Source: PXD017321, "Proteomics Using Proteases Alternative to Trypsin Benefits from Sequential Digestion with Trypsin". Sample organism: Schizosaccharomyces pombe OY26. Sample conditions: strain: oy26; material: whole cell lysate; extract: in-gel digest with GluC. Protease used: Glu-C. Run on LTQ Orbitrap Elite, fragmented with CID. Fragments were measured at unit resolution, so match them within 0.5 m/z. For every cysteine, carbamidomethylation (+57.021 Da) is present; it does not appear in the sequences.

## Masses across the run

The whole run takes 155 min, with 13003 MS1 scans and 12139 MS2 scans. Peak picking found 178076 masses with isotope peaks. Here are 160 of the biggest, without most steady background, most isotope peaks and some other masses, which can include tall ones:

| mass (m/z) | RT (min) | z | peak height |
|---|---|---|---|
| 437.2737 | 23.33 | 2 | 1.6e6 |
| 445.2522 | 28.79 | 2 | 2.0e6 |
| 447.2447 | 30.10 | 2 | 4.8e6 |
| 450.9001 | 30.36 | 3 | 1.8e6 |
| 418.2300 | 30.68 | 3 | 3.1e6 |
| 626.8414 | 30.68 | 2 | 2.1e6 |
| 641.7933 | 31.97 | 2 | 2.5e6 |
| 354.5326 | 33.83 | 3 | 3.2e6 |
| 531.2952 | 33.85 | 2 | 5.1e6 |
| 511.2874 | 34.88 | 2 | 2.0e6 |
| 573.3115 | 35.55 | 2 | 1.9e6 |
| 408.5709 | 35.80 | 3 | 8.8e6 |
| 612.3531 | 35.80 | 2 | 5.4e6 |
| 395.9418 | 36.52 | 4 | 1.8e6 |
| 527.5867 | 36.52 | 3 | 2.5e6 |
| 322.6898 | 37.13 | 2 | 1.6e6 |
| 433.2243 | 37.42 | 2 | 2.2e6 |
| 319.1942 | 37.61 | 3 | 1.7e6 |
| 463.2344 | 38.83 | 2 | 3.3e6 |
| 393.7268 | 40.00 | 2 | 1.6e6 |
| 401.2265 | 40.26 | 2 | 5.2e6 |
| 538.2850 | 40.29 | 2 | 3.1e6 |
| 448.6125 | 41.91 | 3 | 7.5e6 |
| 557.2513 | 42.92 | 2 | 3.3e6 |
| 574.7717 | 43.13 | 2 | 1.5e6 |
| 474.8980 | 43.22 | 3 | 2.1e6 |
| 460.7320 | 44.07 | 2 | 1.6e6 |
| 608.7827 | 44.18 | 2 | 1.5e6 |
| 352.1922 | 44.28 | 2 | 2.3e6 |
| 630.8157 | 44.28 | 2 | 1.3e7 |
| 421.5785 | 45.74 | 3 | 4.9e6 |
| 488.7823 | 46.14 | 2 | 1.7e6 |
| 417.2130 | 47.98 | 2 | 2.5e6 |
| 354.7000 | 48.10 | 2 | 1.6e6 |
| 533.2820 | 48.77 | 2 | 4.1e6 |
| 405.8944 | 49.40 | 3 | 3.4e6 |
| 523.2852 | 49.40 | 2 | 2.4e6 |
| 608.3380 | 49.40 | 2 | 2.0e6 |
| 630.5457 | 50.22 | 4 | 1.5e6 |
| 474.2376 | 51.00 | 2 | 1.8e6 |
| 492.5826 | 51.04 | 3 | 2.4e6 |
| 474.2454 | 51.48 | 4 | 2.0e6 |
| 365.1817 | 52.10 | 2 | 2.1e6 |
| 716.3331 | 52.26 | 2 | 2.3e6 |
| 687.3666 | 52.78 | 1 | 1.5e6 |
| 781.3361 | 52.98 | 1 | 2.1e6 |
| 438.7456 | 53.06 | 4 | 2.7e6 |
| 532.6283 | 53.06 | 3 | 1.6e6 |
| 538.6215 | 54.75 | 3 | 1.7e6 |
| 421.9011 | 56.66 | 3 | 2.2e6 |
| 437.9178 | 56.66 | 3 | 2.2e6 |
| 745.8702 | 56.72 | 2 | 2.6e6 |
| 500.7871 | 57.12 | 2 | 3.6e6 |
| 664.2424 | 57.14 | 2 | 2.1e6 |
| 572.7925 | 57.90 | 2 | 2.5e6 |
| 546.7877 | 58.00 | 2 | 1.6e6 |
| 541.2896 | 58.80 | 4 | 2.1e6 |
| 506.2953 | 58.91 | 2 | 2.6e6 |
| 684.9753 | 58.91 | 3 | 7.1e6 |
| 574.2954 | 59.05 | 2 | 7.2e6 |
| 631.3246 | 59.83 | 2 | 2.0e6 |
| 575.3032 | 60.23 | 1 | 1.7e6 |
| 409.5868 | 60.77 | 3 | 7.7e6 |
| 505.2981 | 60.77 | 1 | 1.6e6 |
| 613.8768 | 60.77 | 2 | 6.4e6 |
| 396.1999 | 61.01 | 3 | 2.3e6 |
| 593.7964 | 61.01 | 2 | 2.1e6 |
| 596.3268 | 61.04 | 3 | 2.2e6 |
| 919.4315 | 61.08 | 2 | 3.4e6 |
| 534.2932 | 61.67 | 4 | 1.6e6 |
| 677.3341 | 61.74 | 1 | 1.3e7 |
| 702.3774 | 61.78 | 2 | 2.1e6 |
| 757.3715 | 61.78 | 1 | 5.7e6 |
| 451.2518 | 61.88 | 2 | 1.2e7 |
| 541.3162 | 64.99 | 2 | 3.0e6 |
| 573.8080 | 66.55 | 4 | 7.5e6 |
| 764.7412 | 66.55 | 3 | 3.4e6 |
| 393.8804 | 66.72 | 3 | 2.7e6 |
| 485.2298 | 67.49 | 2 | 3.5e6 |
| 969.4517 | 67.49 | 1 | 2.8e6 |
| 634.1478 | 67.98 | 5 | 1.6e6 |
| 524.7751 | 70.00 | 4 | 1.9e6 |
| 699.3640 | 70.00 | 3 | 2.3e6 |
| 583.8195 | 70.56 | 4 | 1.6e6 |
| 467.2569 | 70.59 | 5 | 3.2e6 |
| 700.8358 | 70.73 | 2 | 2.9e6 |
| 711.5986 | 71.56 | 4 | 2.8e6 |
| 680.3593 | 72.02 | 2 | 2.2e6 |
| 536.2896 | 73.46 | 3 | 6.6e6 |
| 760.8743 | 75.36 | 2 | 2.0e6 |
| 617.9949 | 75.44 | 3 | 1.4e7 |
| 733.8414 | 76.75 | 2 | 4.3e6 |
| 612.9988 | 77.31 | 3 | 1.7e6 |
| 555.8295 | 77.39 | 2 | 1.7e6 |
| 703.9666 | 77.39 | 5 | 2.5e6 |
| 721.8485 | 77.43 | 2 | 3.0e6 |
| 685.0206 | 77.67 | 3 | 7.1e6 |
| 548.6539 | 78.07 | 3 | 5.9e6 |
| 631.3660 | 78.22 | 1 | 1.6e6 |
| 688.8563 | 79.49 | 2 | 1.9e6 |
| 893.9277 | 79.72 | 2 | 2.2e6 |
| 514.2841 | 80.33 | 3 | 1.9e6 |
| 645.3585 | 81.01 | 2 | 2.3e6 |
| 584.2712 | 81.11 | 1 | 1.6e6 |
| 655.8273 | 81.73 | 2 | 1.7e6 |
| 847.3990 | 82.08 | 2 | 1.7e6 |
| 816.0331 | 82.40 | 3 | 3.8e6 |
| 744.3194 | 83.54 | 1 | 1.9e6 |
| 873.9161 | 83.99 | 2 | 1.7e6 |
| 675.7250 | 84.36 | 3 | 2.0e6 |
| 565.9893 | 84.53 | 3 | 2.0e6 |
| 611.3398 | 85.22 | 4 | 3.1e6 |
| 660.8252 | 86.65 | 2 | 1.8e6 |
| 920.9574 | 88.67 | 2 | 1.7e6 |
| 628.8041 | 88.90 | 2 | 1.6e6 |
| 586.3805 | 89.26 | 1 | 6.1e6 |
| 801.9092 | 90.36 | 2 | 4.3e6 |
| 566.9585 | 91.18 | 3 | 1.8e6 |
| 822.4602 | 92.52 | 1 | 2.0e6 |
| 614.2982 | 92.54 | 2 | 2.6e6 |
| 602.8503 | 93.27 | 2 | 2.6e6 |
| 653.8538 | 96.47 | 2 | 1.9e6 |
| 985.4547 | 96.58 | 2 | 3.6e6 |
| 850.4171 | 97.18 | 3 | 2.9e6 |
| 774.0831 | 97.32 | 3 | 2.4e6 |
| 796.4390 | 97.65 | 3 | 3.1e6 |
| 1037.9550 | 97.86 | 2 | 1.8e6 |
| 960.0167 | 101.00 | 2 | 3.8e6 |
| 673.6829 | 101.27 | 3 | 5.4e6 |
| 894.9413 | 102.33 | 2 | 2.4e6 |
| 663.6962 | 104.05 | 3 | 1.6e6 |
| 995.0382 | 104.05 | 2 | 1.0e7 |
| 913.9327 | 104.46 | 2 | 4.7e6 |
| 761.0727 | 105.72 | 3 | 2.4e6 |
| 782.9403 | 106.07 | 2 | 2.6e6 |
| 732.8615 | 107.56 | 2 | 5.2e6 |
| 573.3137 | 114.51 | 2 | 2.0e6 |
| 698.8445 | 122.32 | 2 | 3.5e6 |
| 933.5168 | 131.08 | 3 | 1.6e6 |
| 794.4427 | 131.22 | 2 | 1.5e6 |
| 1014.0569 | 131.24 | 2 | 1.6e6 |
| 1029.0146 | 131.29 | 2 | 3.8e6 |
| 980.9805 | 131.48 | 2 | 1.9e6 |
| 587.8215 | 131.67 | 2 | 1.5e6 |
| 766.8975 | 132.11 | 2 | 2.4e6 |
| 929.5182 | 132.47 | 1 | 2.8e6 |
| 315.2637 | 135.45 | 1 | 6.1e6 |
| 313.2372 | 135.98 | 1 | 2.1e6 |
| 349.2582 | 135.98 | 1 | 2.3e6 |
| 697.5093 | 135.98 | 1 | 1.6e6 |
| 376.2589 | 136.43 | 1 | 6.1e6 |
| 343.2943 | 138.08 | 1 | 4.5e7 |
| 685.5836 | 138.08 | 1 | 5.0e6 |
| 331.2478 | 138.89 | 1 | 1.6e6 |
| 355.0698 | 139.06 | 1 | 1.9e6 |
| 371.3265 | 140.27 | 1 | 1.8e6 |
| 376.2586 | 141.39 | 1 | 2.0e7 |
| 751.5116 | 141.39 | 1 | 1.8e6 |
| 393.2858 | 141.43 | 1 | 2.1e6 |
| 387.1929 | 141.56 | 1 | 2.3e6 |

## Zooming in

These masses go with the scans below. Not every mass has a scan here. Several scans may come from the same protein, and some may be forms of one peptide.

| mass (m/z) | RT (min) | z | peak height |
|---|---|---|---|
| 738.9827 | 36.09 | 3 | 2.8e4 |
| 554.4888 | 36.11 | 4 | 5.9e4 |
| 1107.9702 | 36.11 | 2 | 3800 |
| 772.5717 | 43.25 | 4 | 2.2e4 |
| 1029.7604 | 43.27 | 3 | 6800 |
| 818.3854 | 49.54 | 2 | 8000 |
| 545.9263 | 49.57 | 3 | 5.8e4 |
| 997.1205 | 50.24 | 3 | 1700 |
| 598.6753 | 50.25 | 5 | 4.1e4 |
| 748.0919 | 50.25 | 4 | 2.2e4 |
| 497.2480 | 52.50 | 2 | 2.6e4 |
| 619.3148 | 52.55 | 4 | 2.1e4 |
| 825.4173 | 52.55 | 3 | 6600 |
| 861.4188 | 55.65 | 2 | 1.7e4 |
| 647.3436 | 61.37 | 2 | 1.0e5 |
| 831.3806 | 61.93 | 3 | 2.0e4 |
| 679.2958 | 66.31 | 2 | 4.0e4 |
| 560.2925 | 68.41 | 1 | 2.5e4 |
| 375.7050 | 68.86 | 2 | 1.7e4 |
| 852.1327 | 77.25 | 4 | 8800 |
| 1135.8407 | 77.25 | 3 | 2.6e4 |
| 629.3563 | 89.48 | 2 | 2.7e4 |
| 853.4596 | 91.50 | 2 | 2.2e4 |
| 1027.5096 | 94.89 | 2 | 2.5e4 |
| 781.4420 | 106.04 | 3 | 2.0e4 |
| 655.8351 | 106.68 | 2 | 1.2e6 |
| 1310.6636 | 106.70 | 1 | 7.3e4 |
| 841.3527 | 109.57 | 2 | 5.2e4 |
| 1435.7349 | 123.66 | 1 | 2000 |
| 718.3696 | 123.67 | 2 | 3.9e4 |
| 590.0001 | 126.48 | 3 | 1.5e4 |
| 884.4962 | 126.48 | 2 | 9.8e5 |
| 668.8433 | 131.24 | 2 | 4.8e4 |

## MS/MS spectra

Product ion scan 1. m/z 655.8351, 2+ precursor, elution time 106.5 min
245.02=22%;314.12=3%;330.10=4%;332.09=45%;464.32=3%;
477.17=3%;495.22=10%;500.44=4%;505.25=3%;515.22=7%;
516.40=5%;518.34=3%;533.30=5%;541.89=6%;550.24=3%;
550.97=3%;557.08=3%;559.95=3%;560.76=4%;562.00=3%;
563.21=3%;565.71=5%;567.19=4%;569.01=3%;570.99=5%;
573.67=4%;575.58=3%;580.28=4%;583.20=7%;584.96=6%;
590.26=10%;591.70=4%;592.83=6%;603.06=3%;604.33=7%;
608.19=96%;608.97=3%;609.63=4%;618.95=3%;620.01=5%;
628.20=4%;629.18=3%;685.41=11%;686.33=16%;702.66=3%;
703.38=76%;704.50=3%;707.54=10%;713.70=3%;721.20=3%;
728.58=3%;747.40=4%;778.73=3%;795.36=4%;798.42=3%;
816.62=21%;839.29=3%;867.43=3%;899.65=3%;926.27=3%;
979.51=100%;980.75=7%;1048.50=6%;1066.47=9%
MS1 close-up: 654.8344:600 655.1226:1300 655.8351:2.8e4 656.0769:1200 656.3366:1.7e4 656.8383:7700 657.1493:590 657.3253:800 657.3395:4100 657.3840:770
Best hit: IGQSFAVLYSPE 0.99
Peaks accounted for: [(979.51, "b(9)"), (608.19, "y(5)"), (703.38, "b(7)"), (332.09, "y(3)"), (245.02, "y(2)"), (816.62, "b(8)"), (686.33, "b(7)-NH3"), (685.41, "b(7)-H2O"), (495.22, "y(4)"), (590.26, "y(5)-H2O"), (707.54, "y(6)"), (1066.47, "b(10)"), (515.22, "b(5)-H2O"), (604.33, "b(6)"), (1048.50, "b(10)-H2O"), (533.30, "b(5)"), (798.42, "b(8)-H2O"), (505.25, "a(5)"), (314.12, "y(3)-H2O"), (477.17, "y(4)-H2O"), (704.50, "b(7) iso1")]

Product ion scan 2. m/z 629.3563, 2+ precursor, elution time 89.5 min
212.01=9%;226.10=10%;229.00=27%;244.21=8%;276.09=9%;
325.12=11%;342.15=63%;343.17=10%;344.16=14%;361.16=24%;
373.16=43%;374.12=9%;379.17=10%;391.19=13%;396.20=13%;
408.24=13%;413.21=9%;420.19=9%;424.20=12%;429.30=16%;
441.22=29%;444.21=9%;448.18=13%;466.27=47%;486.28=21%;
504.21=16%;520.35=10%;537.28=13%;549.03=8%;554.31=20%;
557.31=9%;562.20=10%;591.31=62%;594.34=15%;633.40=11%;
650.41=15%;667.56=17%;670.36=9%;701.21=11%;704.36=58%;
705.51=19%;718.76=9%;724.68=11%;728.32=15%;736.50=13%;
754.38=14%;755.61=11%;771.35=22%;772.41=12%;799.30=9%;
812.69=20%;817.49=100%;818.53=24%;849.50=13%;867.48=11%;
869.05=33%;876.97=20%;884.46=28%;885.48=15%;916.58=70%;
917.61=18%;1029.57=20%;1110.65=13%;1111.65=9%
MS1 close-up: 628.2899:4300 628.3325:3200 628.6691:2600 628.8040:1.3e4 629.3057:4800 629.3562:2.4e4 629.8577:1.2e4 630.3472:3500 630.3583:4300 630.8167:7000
Best hit: NNLVILSIDKE 0.99
Peaks accounted for: [(817.49, "y(7)"), (916.58, "y(8)"), (342.15, "b(3)"), (591.31, "y(5)"), (704.36, "y(6)"), (373.16, "y(3)-H2O"), (441.22, "b(4)"), (229.00, "b(2)"), (818.53, "y(7) iso1"), (1029.57, "y(9)"), (554.31, "b(5)"), (705.51, "y(6) iso1"), (917.61, "y(8) iso1"), (504.21, "y(4)"), (754.38, "b(7)"), (537.28, "b(5)-NH3"), (849.50, "b(8)-H2O"), (1110.65, "b(10)"), (391.19, "y(3)"), (736.50, "b(7)-H2O"), (424.20, "b(4)-NH3"), (867.48, "b(8)"), (325.12, "b(3)-NH3"), (276.09, "y(2)"), (212.01, "b(2)-NH3"), (413.21, "a(4)"), (1111.65, "b(10) iso1")]

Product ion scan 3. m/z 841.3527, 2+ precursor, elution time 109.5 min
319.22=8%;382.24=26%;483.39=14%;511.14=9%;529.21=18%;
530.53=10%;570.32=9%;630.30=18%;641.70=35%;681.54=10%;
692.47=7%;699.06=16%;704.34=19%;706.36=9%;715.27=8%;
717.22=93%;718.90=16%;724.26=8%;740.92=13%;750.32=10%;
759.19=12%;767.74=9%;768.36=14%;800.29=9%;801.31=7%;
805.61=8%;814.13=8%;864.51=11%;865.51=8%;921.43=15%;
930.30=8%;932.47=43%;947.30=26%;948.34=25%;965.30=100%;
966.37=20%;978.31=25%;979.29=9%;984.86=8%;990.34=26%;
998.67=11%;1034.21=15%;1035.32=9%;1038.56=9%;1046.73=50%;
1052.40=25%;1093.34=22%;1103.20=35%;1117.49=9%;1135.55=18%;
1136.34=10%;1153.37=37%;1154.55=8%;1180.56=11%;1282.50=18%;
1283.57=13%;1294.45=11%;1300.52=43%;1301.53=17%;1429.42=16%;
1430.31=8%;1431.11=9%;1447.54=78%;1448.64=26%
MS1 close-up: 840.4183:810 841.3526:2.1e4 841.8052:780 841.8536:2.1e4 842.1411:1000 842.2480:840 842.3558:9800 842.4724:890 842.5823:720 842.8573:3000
Best hit: TASQNSDGGFSTFFSE 0.99
Peaks accounted for: [(965.30, "b(10)"), (717.22, "y(6)"), (1447.54, "b(14)"), (1300.52, "b(13)"), (1153.37, "b(12)"), (947.30, "b(10)-H2O"), (1448.64, "b(14) iso1"), (382.24, "y(3)"), (1052.40, "b(11)"), (978.31, "y(9)"), (1093.34, "y(10)"), (966.37, "b(10) iso1"), (704.34, "b(7)"), (1282.50, "b(13)-H2O"), (630.30, "y(5)"), (529.21, "y(4)"), (1135.55, "b(12)-H2O"), (1301.53, "b(13) iso1"), (1429.42, "b(14)-H2O"), (921.43, "y(8)"), (1283.57, "b(13)-H2O iso1"), (864.51, "y(7)"), (1294.45, "y(12)"), (1180.56, "y(11)"), (979.29, "y(9) iso1"), (800.29, "b(9)-H2O"), (511.14, "y(4)-H2O"), (1154.55, "b(12) iso1"), (1430.31, "b(14)-H2O iso1")]

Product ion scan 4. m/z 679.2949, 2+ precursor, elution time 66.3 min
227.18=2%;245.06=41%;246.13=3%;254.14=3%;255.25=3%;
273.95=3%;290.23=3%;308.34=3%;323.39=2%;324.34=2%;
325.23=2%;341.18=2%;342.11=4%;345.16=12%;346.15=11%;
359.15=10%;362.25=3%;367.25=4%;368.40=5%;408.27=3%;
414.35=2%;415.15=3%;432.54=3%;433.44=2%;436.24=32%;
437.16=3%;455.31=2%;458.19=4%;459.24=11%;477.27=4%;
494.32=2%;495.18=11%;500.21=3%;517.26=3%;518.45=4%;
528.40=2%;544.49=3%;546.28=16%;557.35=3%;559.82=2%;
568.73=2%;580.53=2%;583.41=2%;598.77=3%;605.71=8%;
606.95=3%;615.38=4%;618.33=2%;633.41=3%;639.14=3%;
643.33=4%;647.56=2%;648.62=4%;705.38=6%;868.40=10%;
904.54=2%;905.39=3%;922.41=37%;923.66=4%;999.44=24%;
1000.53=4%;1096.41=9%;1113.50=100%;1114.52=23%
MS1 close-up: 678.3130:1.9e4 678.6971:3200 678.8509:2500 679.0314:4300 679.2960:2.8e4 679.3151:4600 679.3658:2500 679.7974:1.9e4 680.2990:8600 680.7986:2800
Best hit: HGIQPN[+0.9840]GYMNPE 0.95
Peaks accounted for: [(1113.50, "b(10)"), (245.06, "y(2)"), (922.41, "y(8)"), (436.24, "b(4)"), (999.44, "b(9)"), (1114.52, "b(10) iso1"), (359.15, "y(3)"), (868.40, "b(8)"), (1096.41, "b(10)-NH3"), (705.38, "b(7)"), (1000.53, "b(9) iso1"), (342.11, "y(3)-NH3"), (437.16, "b(4) iso1"), (408.27, "a(4)"), (905.39, "y(8)-NH3"), (290.23, "b(3)-H2O"), (341.18, "y(3)-H2O"), (227.18, "y(2)-H2O")]

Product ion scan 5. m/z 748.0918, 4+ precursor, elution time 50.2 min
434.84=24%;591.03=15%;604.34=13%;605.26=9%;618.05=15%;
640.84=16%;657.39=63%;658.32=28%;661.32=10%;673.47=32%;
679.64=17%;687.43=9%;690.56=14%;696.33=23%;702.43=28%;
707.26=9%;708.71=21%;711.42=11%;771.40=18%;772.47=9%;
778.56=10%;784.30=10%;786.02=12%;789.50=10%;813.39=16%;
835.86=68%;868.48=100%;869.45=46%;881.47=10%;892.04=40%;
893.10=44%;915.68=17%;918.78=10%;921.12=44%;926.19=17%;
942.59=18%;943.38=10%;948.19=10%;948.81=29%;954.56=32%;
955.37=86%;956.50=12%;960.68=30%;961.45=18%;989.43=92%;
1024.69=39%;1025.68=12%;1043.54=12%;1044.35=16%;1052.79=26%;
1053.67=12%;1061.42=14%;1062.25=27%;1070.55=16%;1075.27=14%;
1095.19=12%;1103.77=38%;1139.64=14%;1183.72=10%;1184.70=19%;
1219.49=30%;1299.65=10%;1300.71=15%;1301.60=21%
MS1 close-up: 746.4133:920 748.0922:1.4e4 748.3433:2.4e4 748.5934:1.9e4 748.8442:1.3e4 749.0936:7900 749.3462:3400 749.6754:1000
Best hit: KTCYACGTAGHLVRDCPSSPNPRQGAE 0.99
Peaks accounted for: [(868.48, "y(8)"), (989.43, "y(18)++"), (955.37, "y(9)"), (835.86, "y(15)++"), (657.39, "y(6)"), (869.45, "y(8) iso1"), (921.12, "y(25)+++"), (892.04, "y(16)++"), (1024.69, "y(19)++"), (1103.77, "y(21)++"), (954.56, "y(26)+++"), (1219.49, "y(23)++"), (960.68, "y(17)++"), (658.32, "y(6) iso1"), (434.84, "y(8)++"), (771.40, "y(7)"), (926.19, "b(16)++"), (1070.55, "b(10)"), (640.84, "y(17)+++"), (813.39, "y(23)+++ or a(7)"), (1300.71, "y(24)++"), (1061.42, "b(19)++"), (1139.64, "y(11)"), (1075.27, "y(20)++"), (604.34, "b(11)++"), (786.02, "y(14)++"), (956.50, "y(9) iso1"), (1183.72, "y(22)++"), (1299.65, "y(12)"), (784.30, "b(6)"), (772.47, "y(7) iso1")]

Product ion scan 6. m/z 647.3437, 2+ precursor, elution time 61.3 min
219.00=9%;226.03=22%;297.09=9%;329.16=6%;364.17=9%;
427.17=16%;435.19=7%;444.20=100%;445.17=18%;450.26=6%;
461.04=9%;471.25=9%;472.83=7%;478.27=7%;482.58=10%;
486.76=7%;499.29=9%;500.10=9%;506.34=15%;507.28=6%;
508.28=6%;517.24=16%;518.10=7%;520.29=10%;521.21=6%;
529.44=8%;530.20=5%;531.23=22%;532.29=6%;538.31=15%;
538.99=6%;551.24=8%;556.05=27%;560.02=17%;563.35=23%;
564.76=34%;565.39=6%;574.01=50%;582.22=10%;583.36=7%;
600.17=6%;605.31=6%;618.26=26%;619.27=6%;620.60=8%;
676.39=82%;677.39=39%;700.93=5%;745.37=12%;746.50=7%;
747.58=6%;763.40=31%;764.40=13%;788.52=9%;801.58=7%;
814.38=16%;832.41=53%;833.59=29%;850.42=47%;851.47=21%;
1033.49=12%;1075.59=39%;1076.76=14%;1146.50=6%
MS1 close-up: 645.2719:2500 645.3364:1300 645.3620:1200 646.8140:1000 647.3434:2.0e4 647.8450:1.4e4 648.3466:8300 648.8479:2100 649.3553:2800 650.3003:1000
Best hit: ILHAAGISSPQAE 0.99
Peaks accounted for: [(444.20, "y(4)"), (676.39, "b(7)"), (832.41, "b(9)-H2O"), (574.01, "b(12)++"), (850.42, "b(9)"), (1075.59, "b(11)"), (677.39, "b(7) iso1"), (763.40, "b(8)"), (833.59, "b(9)-H2O iso1"), (618.26, "y(6)"), (563.35, "b(6)"), (531.23, "y(5)"), (851.47, "b(9) iso1"), (445.17, "y(4) iso1"), (427.17, "y(4)-NH3"), (538.31, "b(11)++"), (506.34, "b(5)"), (1076.76, "b(11) iso1"), (764.40, "b(8) iso1"), (745.37, "b(8)-H2O"), (219.00, "y(2)"), (364.17, "b(3)"), (435.19, "b(4)"), (478.27, "a(5)"), (746.50, "b(8)-H2O iso1"), (619.27, "y(6) iso1"), (1146.50, "b(12)"), (329.16, "y(3)-H2O"), (507.28, "b(5) iso1"), (532.29, "y(5) iso1"), (600.17, "y(6)-H2O")]

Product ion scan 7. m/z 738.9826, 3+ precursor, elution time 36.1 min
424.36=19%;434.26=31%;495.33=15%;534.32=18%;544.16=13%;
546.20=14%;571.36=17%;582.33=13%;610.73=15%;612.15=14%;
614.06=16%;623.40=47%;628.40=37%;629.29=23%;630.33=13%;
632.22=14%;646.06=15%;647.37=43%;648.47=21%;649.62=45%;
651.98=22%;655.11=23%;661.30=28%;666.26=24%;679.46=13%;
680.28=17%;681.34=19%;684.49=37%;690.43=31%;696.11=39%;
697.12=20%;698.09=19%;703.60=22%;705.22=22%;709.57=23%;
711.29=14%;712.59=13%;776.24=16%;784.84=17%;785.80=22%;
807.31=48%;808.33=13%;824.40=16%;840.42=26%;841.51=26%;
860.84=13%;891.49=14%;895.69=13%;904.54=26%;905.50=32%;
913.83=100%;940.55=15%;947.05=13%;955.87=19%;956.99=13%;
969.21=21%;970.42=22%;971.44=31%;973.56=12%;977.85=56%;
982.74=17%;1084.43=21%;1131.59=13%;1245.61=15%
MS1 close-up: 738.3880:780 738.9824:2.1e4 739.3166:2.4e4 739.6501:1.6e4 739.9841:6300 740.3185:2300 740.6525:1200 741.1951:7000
Best hit: CTKGSICYNCNQTGHKASE 0.99
Peaks accounted for: [(913.83, "y(16)++"), (977.85, "y(17)++"), (807.31, "b(7)"), (623.40, "y(11)++"), (647.37, "b(6)"), (628.40, "y(6)"), (690.43, "b(18)+++"), (971.44, "y(9)"), (434.26, "y(4)"), (840.42, "y(8)-NH3"), (970.42, "b(8)"), (648.47, "b(6) iso1"), (1084.43, "b(9)"), (784.84, "y(13)++"), (571.36, "y(5)"), (1245.61, "y(11)"), (891.49, "b(15)++"), (808.33, "b(7) iso1"), (1131.59, "y(10)")]

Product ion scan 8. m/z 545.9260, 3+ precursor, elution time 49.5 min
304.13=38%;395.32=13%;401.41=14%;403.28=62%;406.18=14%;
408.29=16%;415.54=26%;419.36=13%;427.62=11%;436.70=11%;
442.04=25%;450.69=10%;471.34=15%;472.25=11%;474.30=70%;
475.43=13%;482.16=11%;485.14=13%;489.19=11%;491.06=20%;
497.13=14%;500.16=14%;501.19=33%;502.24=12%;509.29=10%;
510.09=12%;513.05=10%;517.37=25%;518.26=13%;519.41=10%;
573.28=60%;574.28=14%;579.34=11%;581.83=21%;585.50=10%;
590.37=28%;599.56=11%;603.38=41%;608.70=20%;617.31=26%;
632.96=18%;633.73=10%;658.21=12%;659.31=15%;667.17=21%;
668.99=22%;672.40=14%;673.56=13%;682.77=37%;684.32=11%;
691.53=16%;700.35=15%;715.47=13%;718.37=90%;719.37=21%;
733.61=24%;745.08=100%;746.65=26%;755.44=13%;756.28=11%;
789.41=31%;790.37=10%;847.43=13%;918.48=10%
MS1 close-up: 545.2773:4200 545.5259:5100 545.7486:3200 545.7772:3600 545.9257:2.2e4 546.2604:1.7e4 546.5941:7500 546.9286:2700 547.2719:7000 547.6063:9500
Best hit: AVKMDNSTADEAVRE 0.99
Peaks accounted for: [(745.08, "b(14)++"), (718.37, "y(6)"), (474.30, "y(4)"), (403.28, "y(3)"), (603.38, "y(5)"), (304.13, "y(2)"), (789.41, "y(7)"), (617.31, "b(12)++"), (733.61, "y(13)++"), (581.83, "b(11)++"), (719.37, "y(6) iso1"), (659.31, "b(6)"), (700.35, "y(6)-H2O"), (475.43, "y(4) iso1"), (847.43, "b(8)"), (395.32, "y(7)++"), (918.48, "b(9)"), (790.37, "y(7) iso1")]

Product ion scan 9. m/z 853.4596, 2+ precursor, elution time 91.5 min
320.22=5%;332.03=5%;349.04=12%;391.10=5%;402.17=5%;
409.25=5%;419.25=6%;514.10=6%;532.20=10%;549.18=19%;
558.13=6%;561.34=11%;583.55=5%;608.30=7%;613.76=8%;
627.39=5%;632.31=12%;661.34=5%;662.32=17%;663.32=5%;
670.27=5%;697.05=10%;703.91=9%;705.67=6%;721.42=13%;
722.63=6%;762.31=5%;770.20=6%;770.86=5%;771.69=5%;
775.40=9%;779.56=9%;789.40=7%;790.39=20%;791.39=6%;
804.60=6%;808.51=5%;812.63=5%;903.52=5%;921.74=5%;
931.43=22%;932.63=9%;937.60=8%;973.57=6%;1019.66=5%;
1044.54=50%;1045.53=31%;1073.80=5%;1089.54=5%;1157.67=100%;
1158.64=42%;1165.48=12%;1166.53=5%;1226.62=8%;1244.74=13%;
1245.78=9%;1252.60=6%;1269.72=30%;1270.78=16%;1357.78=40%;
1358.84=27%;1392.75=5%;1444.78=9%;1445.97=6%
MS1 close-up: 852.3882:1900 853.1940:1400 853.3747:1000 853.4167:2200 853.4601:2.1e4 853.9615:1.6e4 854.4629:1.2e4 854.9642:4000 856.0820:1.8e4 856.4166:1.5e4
Best hit: YSSVPVRAAIISISNE 0.99
Peaks accounted for: [(1157.67, "b(11)"), (1044.54, "b(10)"), (1158.64, "b(11) iso1"), (1357.78, "b(13)"), (1045.53, "b(10) iso1"), (1269.72, "y(12)"), (1358.84, "b(13) iso1"), (931.43, "b(9)"), (549.18, "y(5)"), (662.32, "y(6)"), (1270.78, "y(12) iso1"), (1244.74, "b(12)"), (349.04, "y(3)"), (532.20, "y(5)-NH3"), (932.63, "b(9) iso1"), (1444.78, "b(14)"), (1245.78, "b(12) iso1"), (775.40, "y(7)"), (1226.62, "b(12)-H2O"), (789.40, "b(7)"), (1445.97, "b(14) iso1"), (1252.60, "y(12)-NH3"), (419.25, "b(4)-H2O"), (332.03, "y(3)-NH3"), (320.22, "b(3)-H2O"), (409.25, "a(4)"), (663.32, "y(6) iso1"), (903.52, "a(9)")]

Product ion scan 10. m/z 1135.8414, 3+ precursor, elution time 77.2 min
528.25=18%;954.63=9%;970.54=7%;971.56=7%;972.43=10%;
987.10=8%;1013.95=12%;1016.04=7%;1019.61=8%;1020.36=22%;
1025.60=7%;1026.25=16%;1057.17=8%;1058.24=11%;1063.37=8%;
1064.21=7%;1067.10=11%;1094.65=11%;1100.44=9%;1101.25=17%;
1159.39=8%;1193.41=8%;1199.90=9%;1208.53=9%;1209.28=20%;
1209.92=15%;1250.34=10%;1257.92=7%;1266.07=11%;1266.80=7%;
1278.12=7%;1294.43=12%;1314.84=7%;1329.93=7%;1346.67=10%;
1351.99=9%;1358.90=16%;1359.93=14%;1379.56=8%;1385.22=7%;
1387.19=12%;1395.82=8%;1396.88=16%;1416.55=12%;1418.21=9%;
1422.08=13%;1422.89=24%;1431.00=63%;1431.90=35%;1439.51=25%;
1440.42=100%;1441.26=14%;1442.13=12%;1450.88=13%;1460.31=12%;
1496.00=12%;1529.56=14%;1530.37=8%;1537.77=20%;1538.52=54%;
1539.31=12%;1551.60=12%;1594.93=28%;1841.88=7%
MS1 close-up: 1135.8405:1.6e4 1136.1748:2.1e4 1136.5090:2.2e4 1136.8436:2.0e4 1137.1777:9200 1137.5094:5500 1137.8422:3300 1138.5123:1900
Best hit: CQQASDGQLCYKCNQPGHIAVNCTSPVIEA 0.90
Peaks accounted for: [(1431.00, "b(25)-H2O++ or b(25)-NH3++"), (1439.51, "b(12)"), (1537.77, "b(27)++"), (528.25, "y(5)"), (1358.90, "y(24)++"), (1209.92, "y(21)++"), (1450.88, "y(26)-H2O++ or y(14)-NH3"), (1294.43, "b(11)-NH3"), (1387.19, "b(24)-H2O++"), (1416.55, "y(25)++"), (1067.10, "b(18)++"), (972.43, "y(9)-H2O"), (1208.53, "b(21)++"), (1063.37, "b(28)+++"), (1159.39, "b(20)++"), (1025.60, "b(27)+++"), (1841.88, "b(15)"), (1329.93, "y(23)++"), (971.56, "b(9)-NH3")]

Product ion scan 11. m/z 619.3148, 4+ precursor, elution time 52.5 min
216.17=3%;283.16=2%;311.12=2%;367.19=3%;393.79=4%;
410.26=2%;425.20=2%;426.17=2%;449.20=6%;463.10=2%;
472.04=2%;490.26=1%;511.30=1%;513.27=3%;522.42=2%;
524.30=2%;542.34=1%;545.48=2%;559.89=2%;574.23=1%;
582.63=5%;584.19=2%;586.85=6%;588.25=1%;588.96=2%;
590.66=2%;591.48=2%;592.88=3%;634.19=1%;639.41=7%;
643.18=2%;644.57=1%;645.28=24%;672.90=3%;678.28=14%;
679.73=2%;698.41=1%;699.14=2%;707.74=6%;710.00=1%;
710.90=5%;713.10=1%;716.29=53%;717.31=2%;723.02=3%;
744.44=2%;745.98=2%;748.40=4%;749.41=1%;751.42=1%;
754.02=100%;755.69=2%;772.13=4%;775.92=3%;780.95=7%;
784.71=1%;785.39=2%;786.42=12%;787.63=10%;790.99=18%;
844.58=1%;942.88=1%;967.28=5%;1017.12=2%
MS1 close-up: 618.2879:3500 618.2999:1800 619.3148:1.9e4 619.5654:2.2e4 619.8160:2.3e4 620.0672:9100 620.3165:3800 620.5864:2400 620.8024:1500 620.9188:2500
Best hit: NTLNVSGTKDSNAEEQPAKLTKE 0.99
Peaks accounted for: [(754.02, "y(21)+++"), (716.29, "b(14)++ or y(20)+++"), (645.28, "y(18)+++"), (678.28, "y(19)+++"), (786.42, "y(7)"), (586.85, "y(10)++"), (967.28, "y(18)++"), (393.79, "y(7)++"), (723.02, "y(13)++"), (216.17, "b(2)"), (522.42, "y(9)++")]

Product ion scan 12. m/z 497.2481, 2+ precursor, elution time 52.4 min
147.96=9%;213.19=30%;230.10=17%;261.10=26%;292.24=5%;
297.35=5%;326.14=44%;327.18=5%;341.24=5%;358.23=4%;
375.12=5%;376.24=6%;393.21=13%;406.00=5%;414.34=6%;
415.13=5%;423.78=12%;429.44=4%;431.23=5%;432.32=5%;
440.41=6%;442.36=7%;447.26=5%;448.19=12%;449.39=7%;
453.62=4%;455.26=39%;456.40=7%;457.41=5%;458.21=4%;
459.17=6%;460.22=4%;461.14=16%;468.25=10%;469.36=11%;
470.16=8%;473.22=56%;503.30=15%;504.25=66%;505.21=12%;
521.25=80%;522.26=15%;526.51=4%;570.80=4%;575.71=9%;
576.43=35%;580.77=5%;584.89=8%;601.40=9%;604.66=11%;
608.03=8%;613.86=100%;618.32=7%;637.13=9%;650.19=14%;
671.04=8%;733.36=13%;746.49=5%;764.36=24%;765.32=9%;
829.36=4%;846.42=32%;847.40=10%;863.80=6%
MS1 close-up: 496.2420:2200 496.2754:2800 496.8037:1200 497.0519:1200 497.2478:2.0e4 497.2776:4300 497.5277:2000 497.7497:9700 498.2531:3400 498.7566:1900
Best hit: TKYQPDLE 0.99
Peaks accounted for: [(521.25, "b(4)"), (504.25, "b(4)-NH3"), (473.22, "y(4)"), (846.42, "b(7)"), (213.19, "b(2)-NH3"), (261.10, "y(2)"), (764.36, "y(6)"), (230.10, "b(2)"), (503.30, "b(4)-H2O"), (522.26, "b(4) iso1"), (733.36, "b(6)"), (393.21, "b(3)"), (423.78, "b(7)++"), (505.21, "b(4)-NH3 iso1"), (847.40, "b(7) iso1"), (765.32, "y(6) iso1"), (147.96, "y(1)"), (618.32, "b(5)"), (375.12, "b(3)-H2O"), (829.36, "b(7)-NH3")]

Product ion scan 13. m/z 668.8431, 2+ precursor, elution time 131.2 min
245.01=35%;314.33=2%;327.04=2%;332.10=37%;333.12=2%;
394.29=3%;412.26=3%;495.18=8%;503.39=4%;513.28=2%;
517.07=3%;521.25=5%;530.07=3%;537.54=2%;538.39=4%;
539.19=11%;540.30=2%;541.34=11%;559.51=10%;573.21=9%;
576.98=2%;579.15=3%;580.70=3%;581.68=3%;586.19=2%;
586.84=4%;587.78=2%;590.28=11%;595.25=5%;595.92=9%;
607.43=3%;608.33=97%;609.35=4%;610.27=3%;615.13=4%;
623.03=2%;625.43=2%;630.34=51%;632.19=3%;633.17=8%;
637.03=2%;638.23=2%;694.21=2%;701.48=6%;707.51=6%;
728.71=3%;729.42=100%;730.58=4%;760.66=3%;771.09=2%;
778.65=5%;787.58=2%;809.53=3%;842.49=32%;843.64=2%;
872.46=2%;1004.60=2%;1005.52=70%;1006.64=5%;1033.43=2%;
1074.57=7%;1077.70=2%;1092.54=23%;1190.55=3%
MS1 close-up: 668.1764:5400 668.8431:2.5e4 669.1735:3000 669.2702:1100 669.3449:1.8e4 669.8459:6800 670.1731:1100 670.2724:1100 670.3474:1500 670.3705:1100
Against scan 1, this peptide measures about 26.02 Da heavier. Shared peaks include that scan's y(2), y(3), y(4), y(5) and y(6). Shifted by that mass: that scan's b(6) to 630.34, b(7) to 729.42, b(8) to 842.49, b(9) to 1005.52, b(10) to 1092.54.
Best hit: [+26.0157]-IGQSFAVLYSPE 0.85
Peaks accounted for: [(729.42, "b(7)"), (608.33, "y(5)"), (1005.52, "b(9)"), (630.34, "b(6)"), (332.10, "y(3)"), (245.01, "y(2)"), (842.49, "b(8)"), (1092.54, "b(10)"), (590.28, "y(5)-H2O"), (541.34, "b(5)-H2O"), (495.18, "y(4)"), (1074.57, "b(10)-H2O"), (707.51, "y(6)"), (1006.64, "b(9) iso1"), (730.58, "b(7) iso1"), (609.35, "y(5) iso1"), (394.29, "b(4)-H2O"), (412.26, "b(4)"), (843.64, "b(8) iso1")]

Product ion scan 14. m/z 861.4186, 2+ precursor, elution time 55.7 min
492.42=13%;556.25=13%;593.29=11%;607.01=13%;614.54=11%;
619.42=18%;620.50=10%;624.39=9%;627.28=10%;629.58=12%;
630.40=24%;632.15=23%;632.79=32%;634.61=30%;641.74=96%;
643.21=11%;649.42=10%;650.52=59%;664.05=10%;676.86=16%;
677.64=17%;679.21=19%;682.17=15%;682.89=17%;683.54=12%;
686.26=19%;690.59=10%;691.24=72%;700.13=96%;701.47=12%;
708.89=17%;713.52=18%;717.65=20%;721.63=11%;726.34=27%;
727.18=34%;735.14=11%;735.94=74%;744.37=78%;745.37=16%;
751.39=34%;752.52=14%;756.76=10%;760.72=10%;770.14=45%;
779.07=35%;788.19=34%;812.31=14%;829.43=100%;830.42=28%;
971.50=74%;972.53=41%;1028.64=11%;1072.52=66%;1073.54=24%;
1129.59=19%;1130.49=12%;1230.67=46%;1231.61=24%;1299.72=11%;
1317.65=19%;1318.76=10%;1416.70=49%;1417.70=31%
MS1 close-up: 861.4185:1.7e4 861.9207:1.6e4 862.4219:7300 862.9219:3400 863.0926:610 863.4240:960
Best hit: LASSDRNINTGTSVASE 0.99
Peaks accounted for: [(744.37, "b(7)"), (971.50, "b(9)"), (1072.52, "b(10)"), (650.52, "y(7) or b(13)-H2O++"), (1416.70, "b(14)"), (1230.67, "b(12)"), (972.53, "b(9) iso1"), (751.39, "y(8)"), (1417.70, "b(14) iso1"), (726.34, "b(7)-H2O"), (1073.54, "b(10) iso1"), (630.40, "b(6)"), (1129.59, "b(11)"), (1317.65, "b(13)"), (745.37, "b(7) iso1"), (752.52, "y(8) iso1"), (1130.49, "b(11) iso1"), (593.29, "y(6)"), (1299.72, "b(13)-H2O"), (1318.76, "b(13) iso1")]

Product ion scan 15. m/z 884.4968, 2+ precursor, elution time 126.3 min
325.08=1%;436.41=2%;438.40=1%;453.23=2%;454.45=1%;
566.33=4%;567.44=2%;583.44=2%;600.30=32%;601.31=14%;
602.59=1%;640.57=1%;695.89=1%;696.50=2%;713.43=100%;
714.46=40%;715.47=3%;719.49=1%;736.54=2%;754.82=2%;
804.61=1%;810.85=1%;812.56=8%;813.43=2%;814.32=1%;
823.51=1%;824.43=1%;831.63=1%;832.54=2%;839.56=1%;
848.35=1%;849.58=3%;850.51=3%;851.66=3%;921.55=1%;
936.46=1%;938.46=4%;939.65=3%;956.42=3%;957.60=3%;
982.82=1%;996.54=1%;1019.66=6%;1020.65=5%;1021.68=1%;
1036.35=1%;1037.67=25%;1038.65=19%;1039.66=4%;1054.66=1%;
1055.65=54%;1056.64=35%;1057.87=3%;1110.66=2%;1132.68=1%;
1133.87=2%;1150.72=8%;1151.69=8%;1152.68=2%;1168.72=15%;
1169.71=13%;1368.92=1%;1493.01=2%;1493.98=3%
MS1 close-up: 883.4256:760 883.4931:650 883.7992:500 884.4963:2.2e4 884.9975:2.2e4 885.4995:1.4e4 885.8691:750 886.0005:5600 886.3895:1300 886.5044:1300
Best hit: LTSVGSLNLAVLPNLQE 0.90
Peaks accounted for: [(713.43, "y(6)"), (1055.65, "b(11)"), (714.46, "y(6) iso1"), (1056.64, "b(11) iso1"), (600.30, "y(5)"), (1037.67, "b(11)-H2O"), (1168.72, "b(12)"), (601.31, "y(5) iso1"), (1169.71, "b(12) iso1"), (1151.69, "b(12)-NH3"), (1150.72, "b(12)-H2O"), (812.56, "y(7)"), (938.46, "b(10)-H2O"), (956.42, "b(10)"), (813.43, "y(7) iso1"), (1152.68, "b(12)-NH3 iso1"), (696.50, "y(6)-NH3"), (1110.66, "y(10)"), (583.44, "y(5)-NH3")]

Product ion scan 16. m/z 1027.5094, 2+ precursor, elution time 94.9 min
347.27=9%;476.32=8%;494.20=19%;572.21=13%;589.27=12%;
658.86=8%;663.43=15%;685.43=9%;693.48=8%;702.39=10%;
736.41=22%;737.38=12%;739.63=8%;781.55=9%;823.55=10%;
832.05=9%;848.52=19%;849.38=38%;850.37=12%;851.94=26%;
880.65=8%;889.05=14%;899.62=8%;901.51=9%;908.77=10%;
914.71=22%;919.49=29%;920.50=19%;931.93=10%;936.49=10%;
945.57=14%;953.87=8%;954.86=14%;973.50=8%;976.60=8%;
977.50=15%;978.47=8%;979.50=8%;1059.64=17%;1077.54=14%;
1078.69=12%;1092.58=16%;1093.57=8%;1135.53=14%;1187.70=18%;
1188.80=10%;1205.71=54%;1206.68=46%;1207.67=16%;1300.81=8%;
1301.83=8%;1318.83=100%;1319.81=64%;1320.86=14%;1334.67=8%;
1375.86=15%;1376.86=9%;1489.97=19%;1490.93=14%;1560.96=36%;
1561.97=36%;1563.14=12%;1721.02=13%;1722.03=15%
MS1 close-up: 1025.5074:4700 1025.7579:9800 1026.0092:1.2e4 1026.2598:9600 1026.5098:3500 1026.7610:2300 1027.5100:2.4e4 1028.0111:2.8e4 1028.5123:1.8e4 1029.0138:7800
Best hit: IISIHVGQAGTQIGNACWE 0.99
Peaks accounted for: [(1318.83, "b(13)"), (1319.81, "b(13) iso1"), (1205.71, "b(12)"), (849.38, "y(7)"), (1560.96, "b(16)"), (1561.97, "b(16) iso1"), (919.49, "b(9)"), (736.41, "y(6)"), (914.71, "y(17)++"), (494.20, "y(3)"), (920.50, "b(9) iso1"), (1489.97, "b(15)"), (848.52, "b(8)"), (1187.70, "b(12)-H2O"), (1059.64, "b(11)-H2O"), (663.43, "b(6)"), (1375.86, "b(14)"), (1722.03, "b(17) iso1"), (977.50, "y(8)"), (1135.53, "y(10)"), (1077.54, "b(11)"), (1490.93, "b(15) iso1"), (1721.02, "b(17)"), (850.37, "y(7) iso1"), (737.38, "y(6) iso1"), (1188.80, "b(12)-H2O iso1"), (1376.86, "b(14) iso1"), (901.51, "b(9)-H2O"), (476.32, "y(3)-H2O"), (1334.67, "y(12)"), (978.47, "y(8) iso1"), (1301.83, "b(13)-NH3"), (1300.81, "b(13)-H2O"), (953.87, "b(18)++"), (976.60, "b(10)")]

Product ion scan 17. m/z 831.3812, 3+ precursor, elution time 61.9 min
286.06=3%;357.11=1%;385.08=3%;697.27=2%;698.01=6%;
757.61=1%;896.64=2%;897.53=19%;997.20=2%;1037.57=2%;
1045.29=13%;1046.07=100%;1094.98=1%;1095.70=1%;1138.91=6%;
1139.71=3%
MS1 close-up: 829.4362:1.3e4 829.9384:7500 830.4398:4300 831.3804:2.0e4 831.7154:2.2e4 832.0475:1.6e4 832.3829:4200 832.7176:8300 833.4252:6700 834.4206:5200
Best hit: SESVPTVPQTTRPGPRCYNCGE 0.60
Peaks accounted for: [(1045.29, "y(18)++"), (1138.91, "y(20)++"), (286.06, "b(3)-H2O"), (385.08, "b(4)-H2O"), (697.27, "y(18)+++")]

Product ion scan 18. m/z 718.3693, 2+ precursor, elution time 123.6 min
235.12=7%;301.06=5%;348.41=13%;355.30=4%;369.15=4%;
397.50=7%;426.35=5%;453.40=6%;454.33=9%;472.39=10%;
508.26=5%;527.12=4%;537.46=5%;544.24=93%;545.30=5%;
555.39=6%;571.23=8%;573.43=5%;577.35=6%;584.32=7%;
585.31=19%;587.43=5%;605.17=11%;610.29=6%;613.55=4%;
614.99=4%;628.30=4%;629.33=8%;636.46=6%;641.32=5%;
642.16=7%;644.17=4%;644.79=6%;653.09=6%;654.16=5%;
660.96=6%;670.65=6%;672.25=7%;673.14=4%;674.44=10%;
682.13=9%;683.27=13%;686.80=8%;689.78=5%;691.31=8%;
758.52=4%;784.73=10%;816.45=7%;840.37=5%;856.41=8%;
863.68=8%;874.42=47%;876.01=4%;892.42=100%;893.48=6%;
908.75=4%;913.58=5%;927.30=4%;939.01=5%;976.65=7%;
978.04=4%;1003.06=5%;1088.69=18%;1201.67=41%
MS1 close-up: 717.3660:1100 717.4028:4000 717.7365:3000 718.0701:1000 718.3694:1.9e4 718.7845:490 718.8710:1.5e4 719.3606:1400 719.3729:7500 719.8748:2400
Best hit: TGLTSIDGFPVISE 0.90
Peaks accounted for: [(892.42, "b(9)"), (544.24, "y(5)"), (874.42, "b(9)-H2O"), (1201.67, "b(12)"), (1088.69, "b(11)"), (348.41, "y(3)"), (674.44, "y(6)-NH3"), (691.31, "y(6)"), (976.65, "y(9)"), (235.12, "y(2)"), (555.39, "b(6)-H2O"), (893.48, "b(9) iso1"), (573.43, "b(6)"), (355.30, "b(4)-H2O")]

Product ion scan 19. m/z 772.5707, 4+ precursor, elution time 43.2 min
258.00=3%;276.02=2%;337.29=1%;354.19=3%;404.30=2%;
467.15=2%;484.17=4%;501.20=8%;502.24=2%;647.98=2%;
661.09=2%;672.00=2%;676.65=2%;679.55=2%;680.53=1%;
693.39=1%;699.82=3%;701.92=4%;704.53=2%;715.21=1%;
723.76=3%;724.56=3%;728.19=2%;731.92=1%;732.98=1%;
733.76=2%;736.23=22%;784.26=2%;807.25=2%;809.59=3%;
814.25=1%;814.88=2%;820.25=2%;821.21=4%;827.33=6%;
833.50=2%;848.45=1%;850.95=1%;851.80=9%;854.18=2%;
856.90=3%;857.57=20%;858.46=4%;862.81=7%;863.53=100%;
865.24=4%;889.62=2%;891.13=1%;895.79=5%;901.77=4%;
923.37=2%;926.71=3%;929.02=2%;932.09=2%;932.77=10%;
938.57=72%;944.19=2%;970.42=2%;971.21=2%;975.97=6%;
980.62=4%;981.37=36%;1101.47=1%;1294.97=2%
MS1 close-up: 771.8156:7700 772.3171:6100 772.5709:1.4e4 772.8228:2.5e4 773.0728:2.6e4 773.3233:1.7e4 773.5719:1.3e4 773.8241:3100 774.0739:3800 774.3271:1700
Best hit: CTKGSICYNCNQTGHKASECTEPQQE 0.90
Peaks accounted for: [(501.20, "y(4)"), (865.24, "y(15)++"), (484.17, "y(4)-NH3"), (258.00, "y(2)-H2O"), (970.42, "b(8)"), (502.24, "y(4) iso1")]

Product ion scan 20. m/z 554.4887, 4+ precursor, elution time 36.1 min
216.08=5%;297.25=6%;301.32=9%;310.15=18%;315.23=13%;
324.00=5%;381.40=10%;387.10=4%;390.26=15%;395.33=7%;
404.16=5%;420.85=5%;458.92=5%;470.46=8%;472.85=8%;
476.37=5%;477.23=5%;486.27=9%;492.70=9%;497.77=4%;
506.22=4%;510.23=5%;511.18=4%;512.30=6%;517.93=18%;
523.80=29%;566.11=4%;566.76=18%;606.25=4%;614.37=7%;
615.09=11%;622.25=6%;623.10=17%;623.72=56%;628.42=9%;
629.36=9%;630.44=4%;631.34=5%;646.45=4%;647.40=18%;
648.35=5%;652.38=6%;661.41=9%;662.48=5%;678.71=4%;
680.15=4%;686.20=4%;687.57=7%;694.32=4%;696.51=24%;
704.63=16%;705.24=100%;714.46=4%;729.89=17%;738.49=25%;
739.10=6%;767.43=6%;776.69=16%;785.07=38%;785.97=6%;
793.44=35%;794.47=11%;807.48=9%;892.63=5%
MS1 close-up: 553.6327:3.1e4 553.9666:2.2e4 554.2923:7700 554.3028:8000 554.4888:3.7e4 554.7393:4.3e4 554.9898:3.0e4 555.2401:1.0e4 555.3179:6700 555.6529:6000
The same neutral mass as scan 7, in a different charge state and at about the same time. The peaks in common include scan 7's b(6), b(7), y(6), y(11)++ and y(13)++.
Best hit: CTKGSICYNCNQTGHKASE 0.99
Peaks accounted for: [(705.24, "y(12)++"), (623.72, "y(11)++"), (785.07, "y(13)++"), (523.80, "y(13)+++"), (647.40, "b(6)"), (623.10, "b(10)++"), (390.26, "b(3)"), (629.36, "b(6)-H2O"), (628.42, "y(6)"), (661.41, "b(17)+++"), (807.48, "b(7)"), (470.46, "y(12)+++"), (648.35, "b(6) iso1")]

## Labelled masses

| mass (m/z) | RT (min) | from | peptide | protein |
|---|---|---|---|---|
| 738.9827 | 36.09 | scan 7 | CTKGSICYNCNQTGHKASE | byr3 |
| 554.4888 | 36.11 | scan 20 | CTKGSICYNCNQTGHKASE | byr3 |
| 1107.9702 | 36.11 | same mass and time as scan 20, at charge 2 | CTKGSICYNCNQTGHKASE | byr3 |
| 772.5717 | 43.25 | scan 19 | CTKGSICYNCNQTGHKASECTEPQQE | byr3 |
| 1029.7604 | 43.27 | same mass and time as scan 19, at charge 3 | CTKGSICYNCNQTGHKASECTEPQQE | byr3 |
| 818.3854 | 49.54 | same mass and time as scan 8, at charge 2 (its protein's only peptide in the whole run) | AVKMDNSTADEAVRE | eif3m (rests on one peptide) |
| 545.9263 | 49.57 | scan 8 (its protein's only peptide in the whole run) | AVKMDNSTADEAVRE | eif3m (rests on one peptide) |
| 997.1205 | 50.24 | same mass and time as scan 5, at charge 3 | KTCYACGTAGHLVRDCPSSPNPRQGAE | byr3 |
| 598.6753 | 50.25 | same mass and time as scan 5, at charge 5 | KTCYACGTAGHLVRDCPSSPNPRQGAE | byr3 |
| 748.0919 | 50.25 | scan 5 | KTCYACGTAGHLVRDCPSSPNPRQGAE | byr3 |
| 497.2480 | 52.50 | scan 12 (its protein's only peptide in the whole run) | TKYQPDLE | pup1 (rests on one peptide) |
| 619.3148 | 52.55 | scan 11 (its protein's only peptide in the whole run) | NTLNVSGTKDSNAEEQPAKLTKE | tma22 (rests on one peptide) |
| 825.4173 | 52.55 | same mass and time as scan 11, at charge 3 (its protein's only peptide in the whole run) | NTLNVSGTKDSNAEEQPAKLTKE | tma22 (rests on one peptide) |
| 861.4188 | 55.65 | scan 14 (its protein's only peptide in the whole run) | LASSDRNINTGTSVASE | mcm3 (rests on one peptide) |
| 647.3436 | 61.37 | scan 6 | ILHAAGISSPQAE | twf1 |
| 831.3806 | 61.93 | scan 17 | SESVPTVPQTTRPGPRCYNCGE (uncertain) | byr3, if the peptide is right |
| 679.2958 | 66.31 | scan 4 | HGIQPN[+0.9840]GYMNPE | tub1 |
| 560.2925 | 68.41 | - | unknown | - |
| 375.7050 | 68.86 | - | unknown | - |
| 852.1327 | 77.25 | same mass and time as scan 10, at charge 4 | CQQASDGQLCYKCNQPGHIAVNCTSPVIEA | byr3 |
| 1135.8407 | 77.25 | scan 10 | CQQASDGQLCYKCNQPGHIAVNCTSPVIEA | byr3 |
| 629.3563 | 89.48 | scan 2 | NNLVILSIDKE | twf1 |
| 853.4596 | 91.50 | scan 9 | YSSVPVRAAIISISNE | twf1 |
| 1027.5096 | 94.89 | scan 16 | IISIHVGQAGTQIGNACWE | tub1 |
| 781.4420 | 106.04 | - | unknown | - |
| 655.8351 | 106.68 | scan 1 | IGQSFAVLYSPE | ecm33 |
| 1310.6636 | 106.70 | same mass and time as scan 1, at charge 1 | IGQSFAVLYSPE | ecm33 |
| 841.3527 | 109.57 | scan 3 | TASQNSDGGFSTFFSE | tub1 |
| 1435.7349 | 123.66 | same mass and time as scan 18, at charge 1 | TGLTSIDGFPVISE | ecm33 |
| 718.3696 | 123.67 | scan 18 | TGLTSIDGFPVISE | ecm33 |
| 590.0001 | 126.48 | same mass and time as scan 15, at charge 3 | LTSVGSLNLAVLPNLQE | ecm33 |
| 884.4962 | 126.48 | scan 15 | LTSVGSLNLAVLPNLQE | ecm33 |
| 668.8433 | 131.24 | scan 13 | [+26.0157]-IGQSFAVLYSPE | ecm33 |

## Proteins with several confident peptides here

- Scans 1, 13, 15 and 18: 3 peptides of Cell wall protein ecm33 (ecm33, O13960). These scans cover residues 113-129, 245-256 and 277-290 of its 421 residues.
- Scans 2, 6 and 9: 3 peptides of Twinfilin (twf1, O94399). These scans cover residues 20-35, 195-205 and 299-311 of its 328 residues.
- Scans 3, 4 and 16: 3 peptides of Tubulin alpha-2 chain (tub1, P04689). These scans cover residues 4-22 and 28-55 of its 449 residues.
- Scans 5, 7, 10, 19 and 20: 4 peptides of Cellular nucleic acid-binding protein homolog (byr3, P36627). These scans cover residues 32-84 and 150-179 of its 179 residues. Scan 17 may belong here too.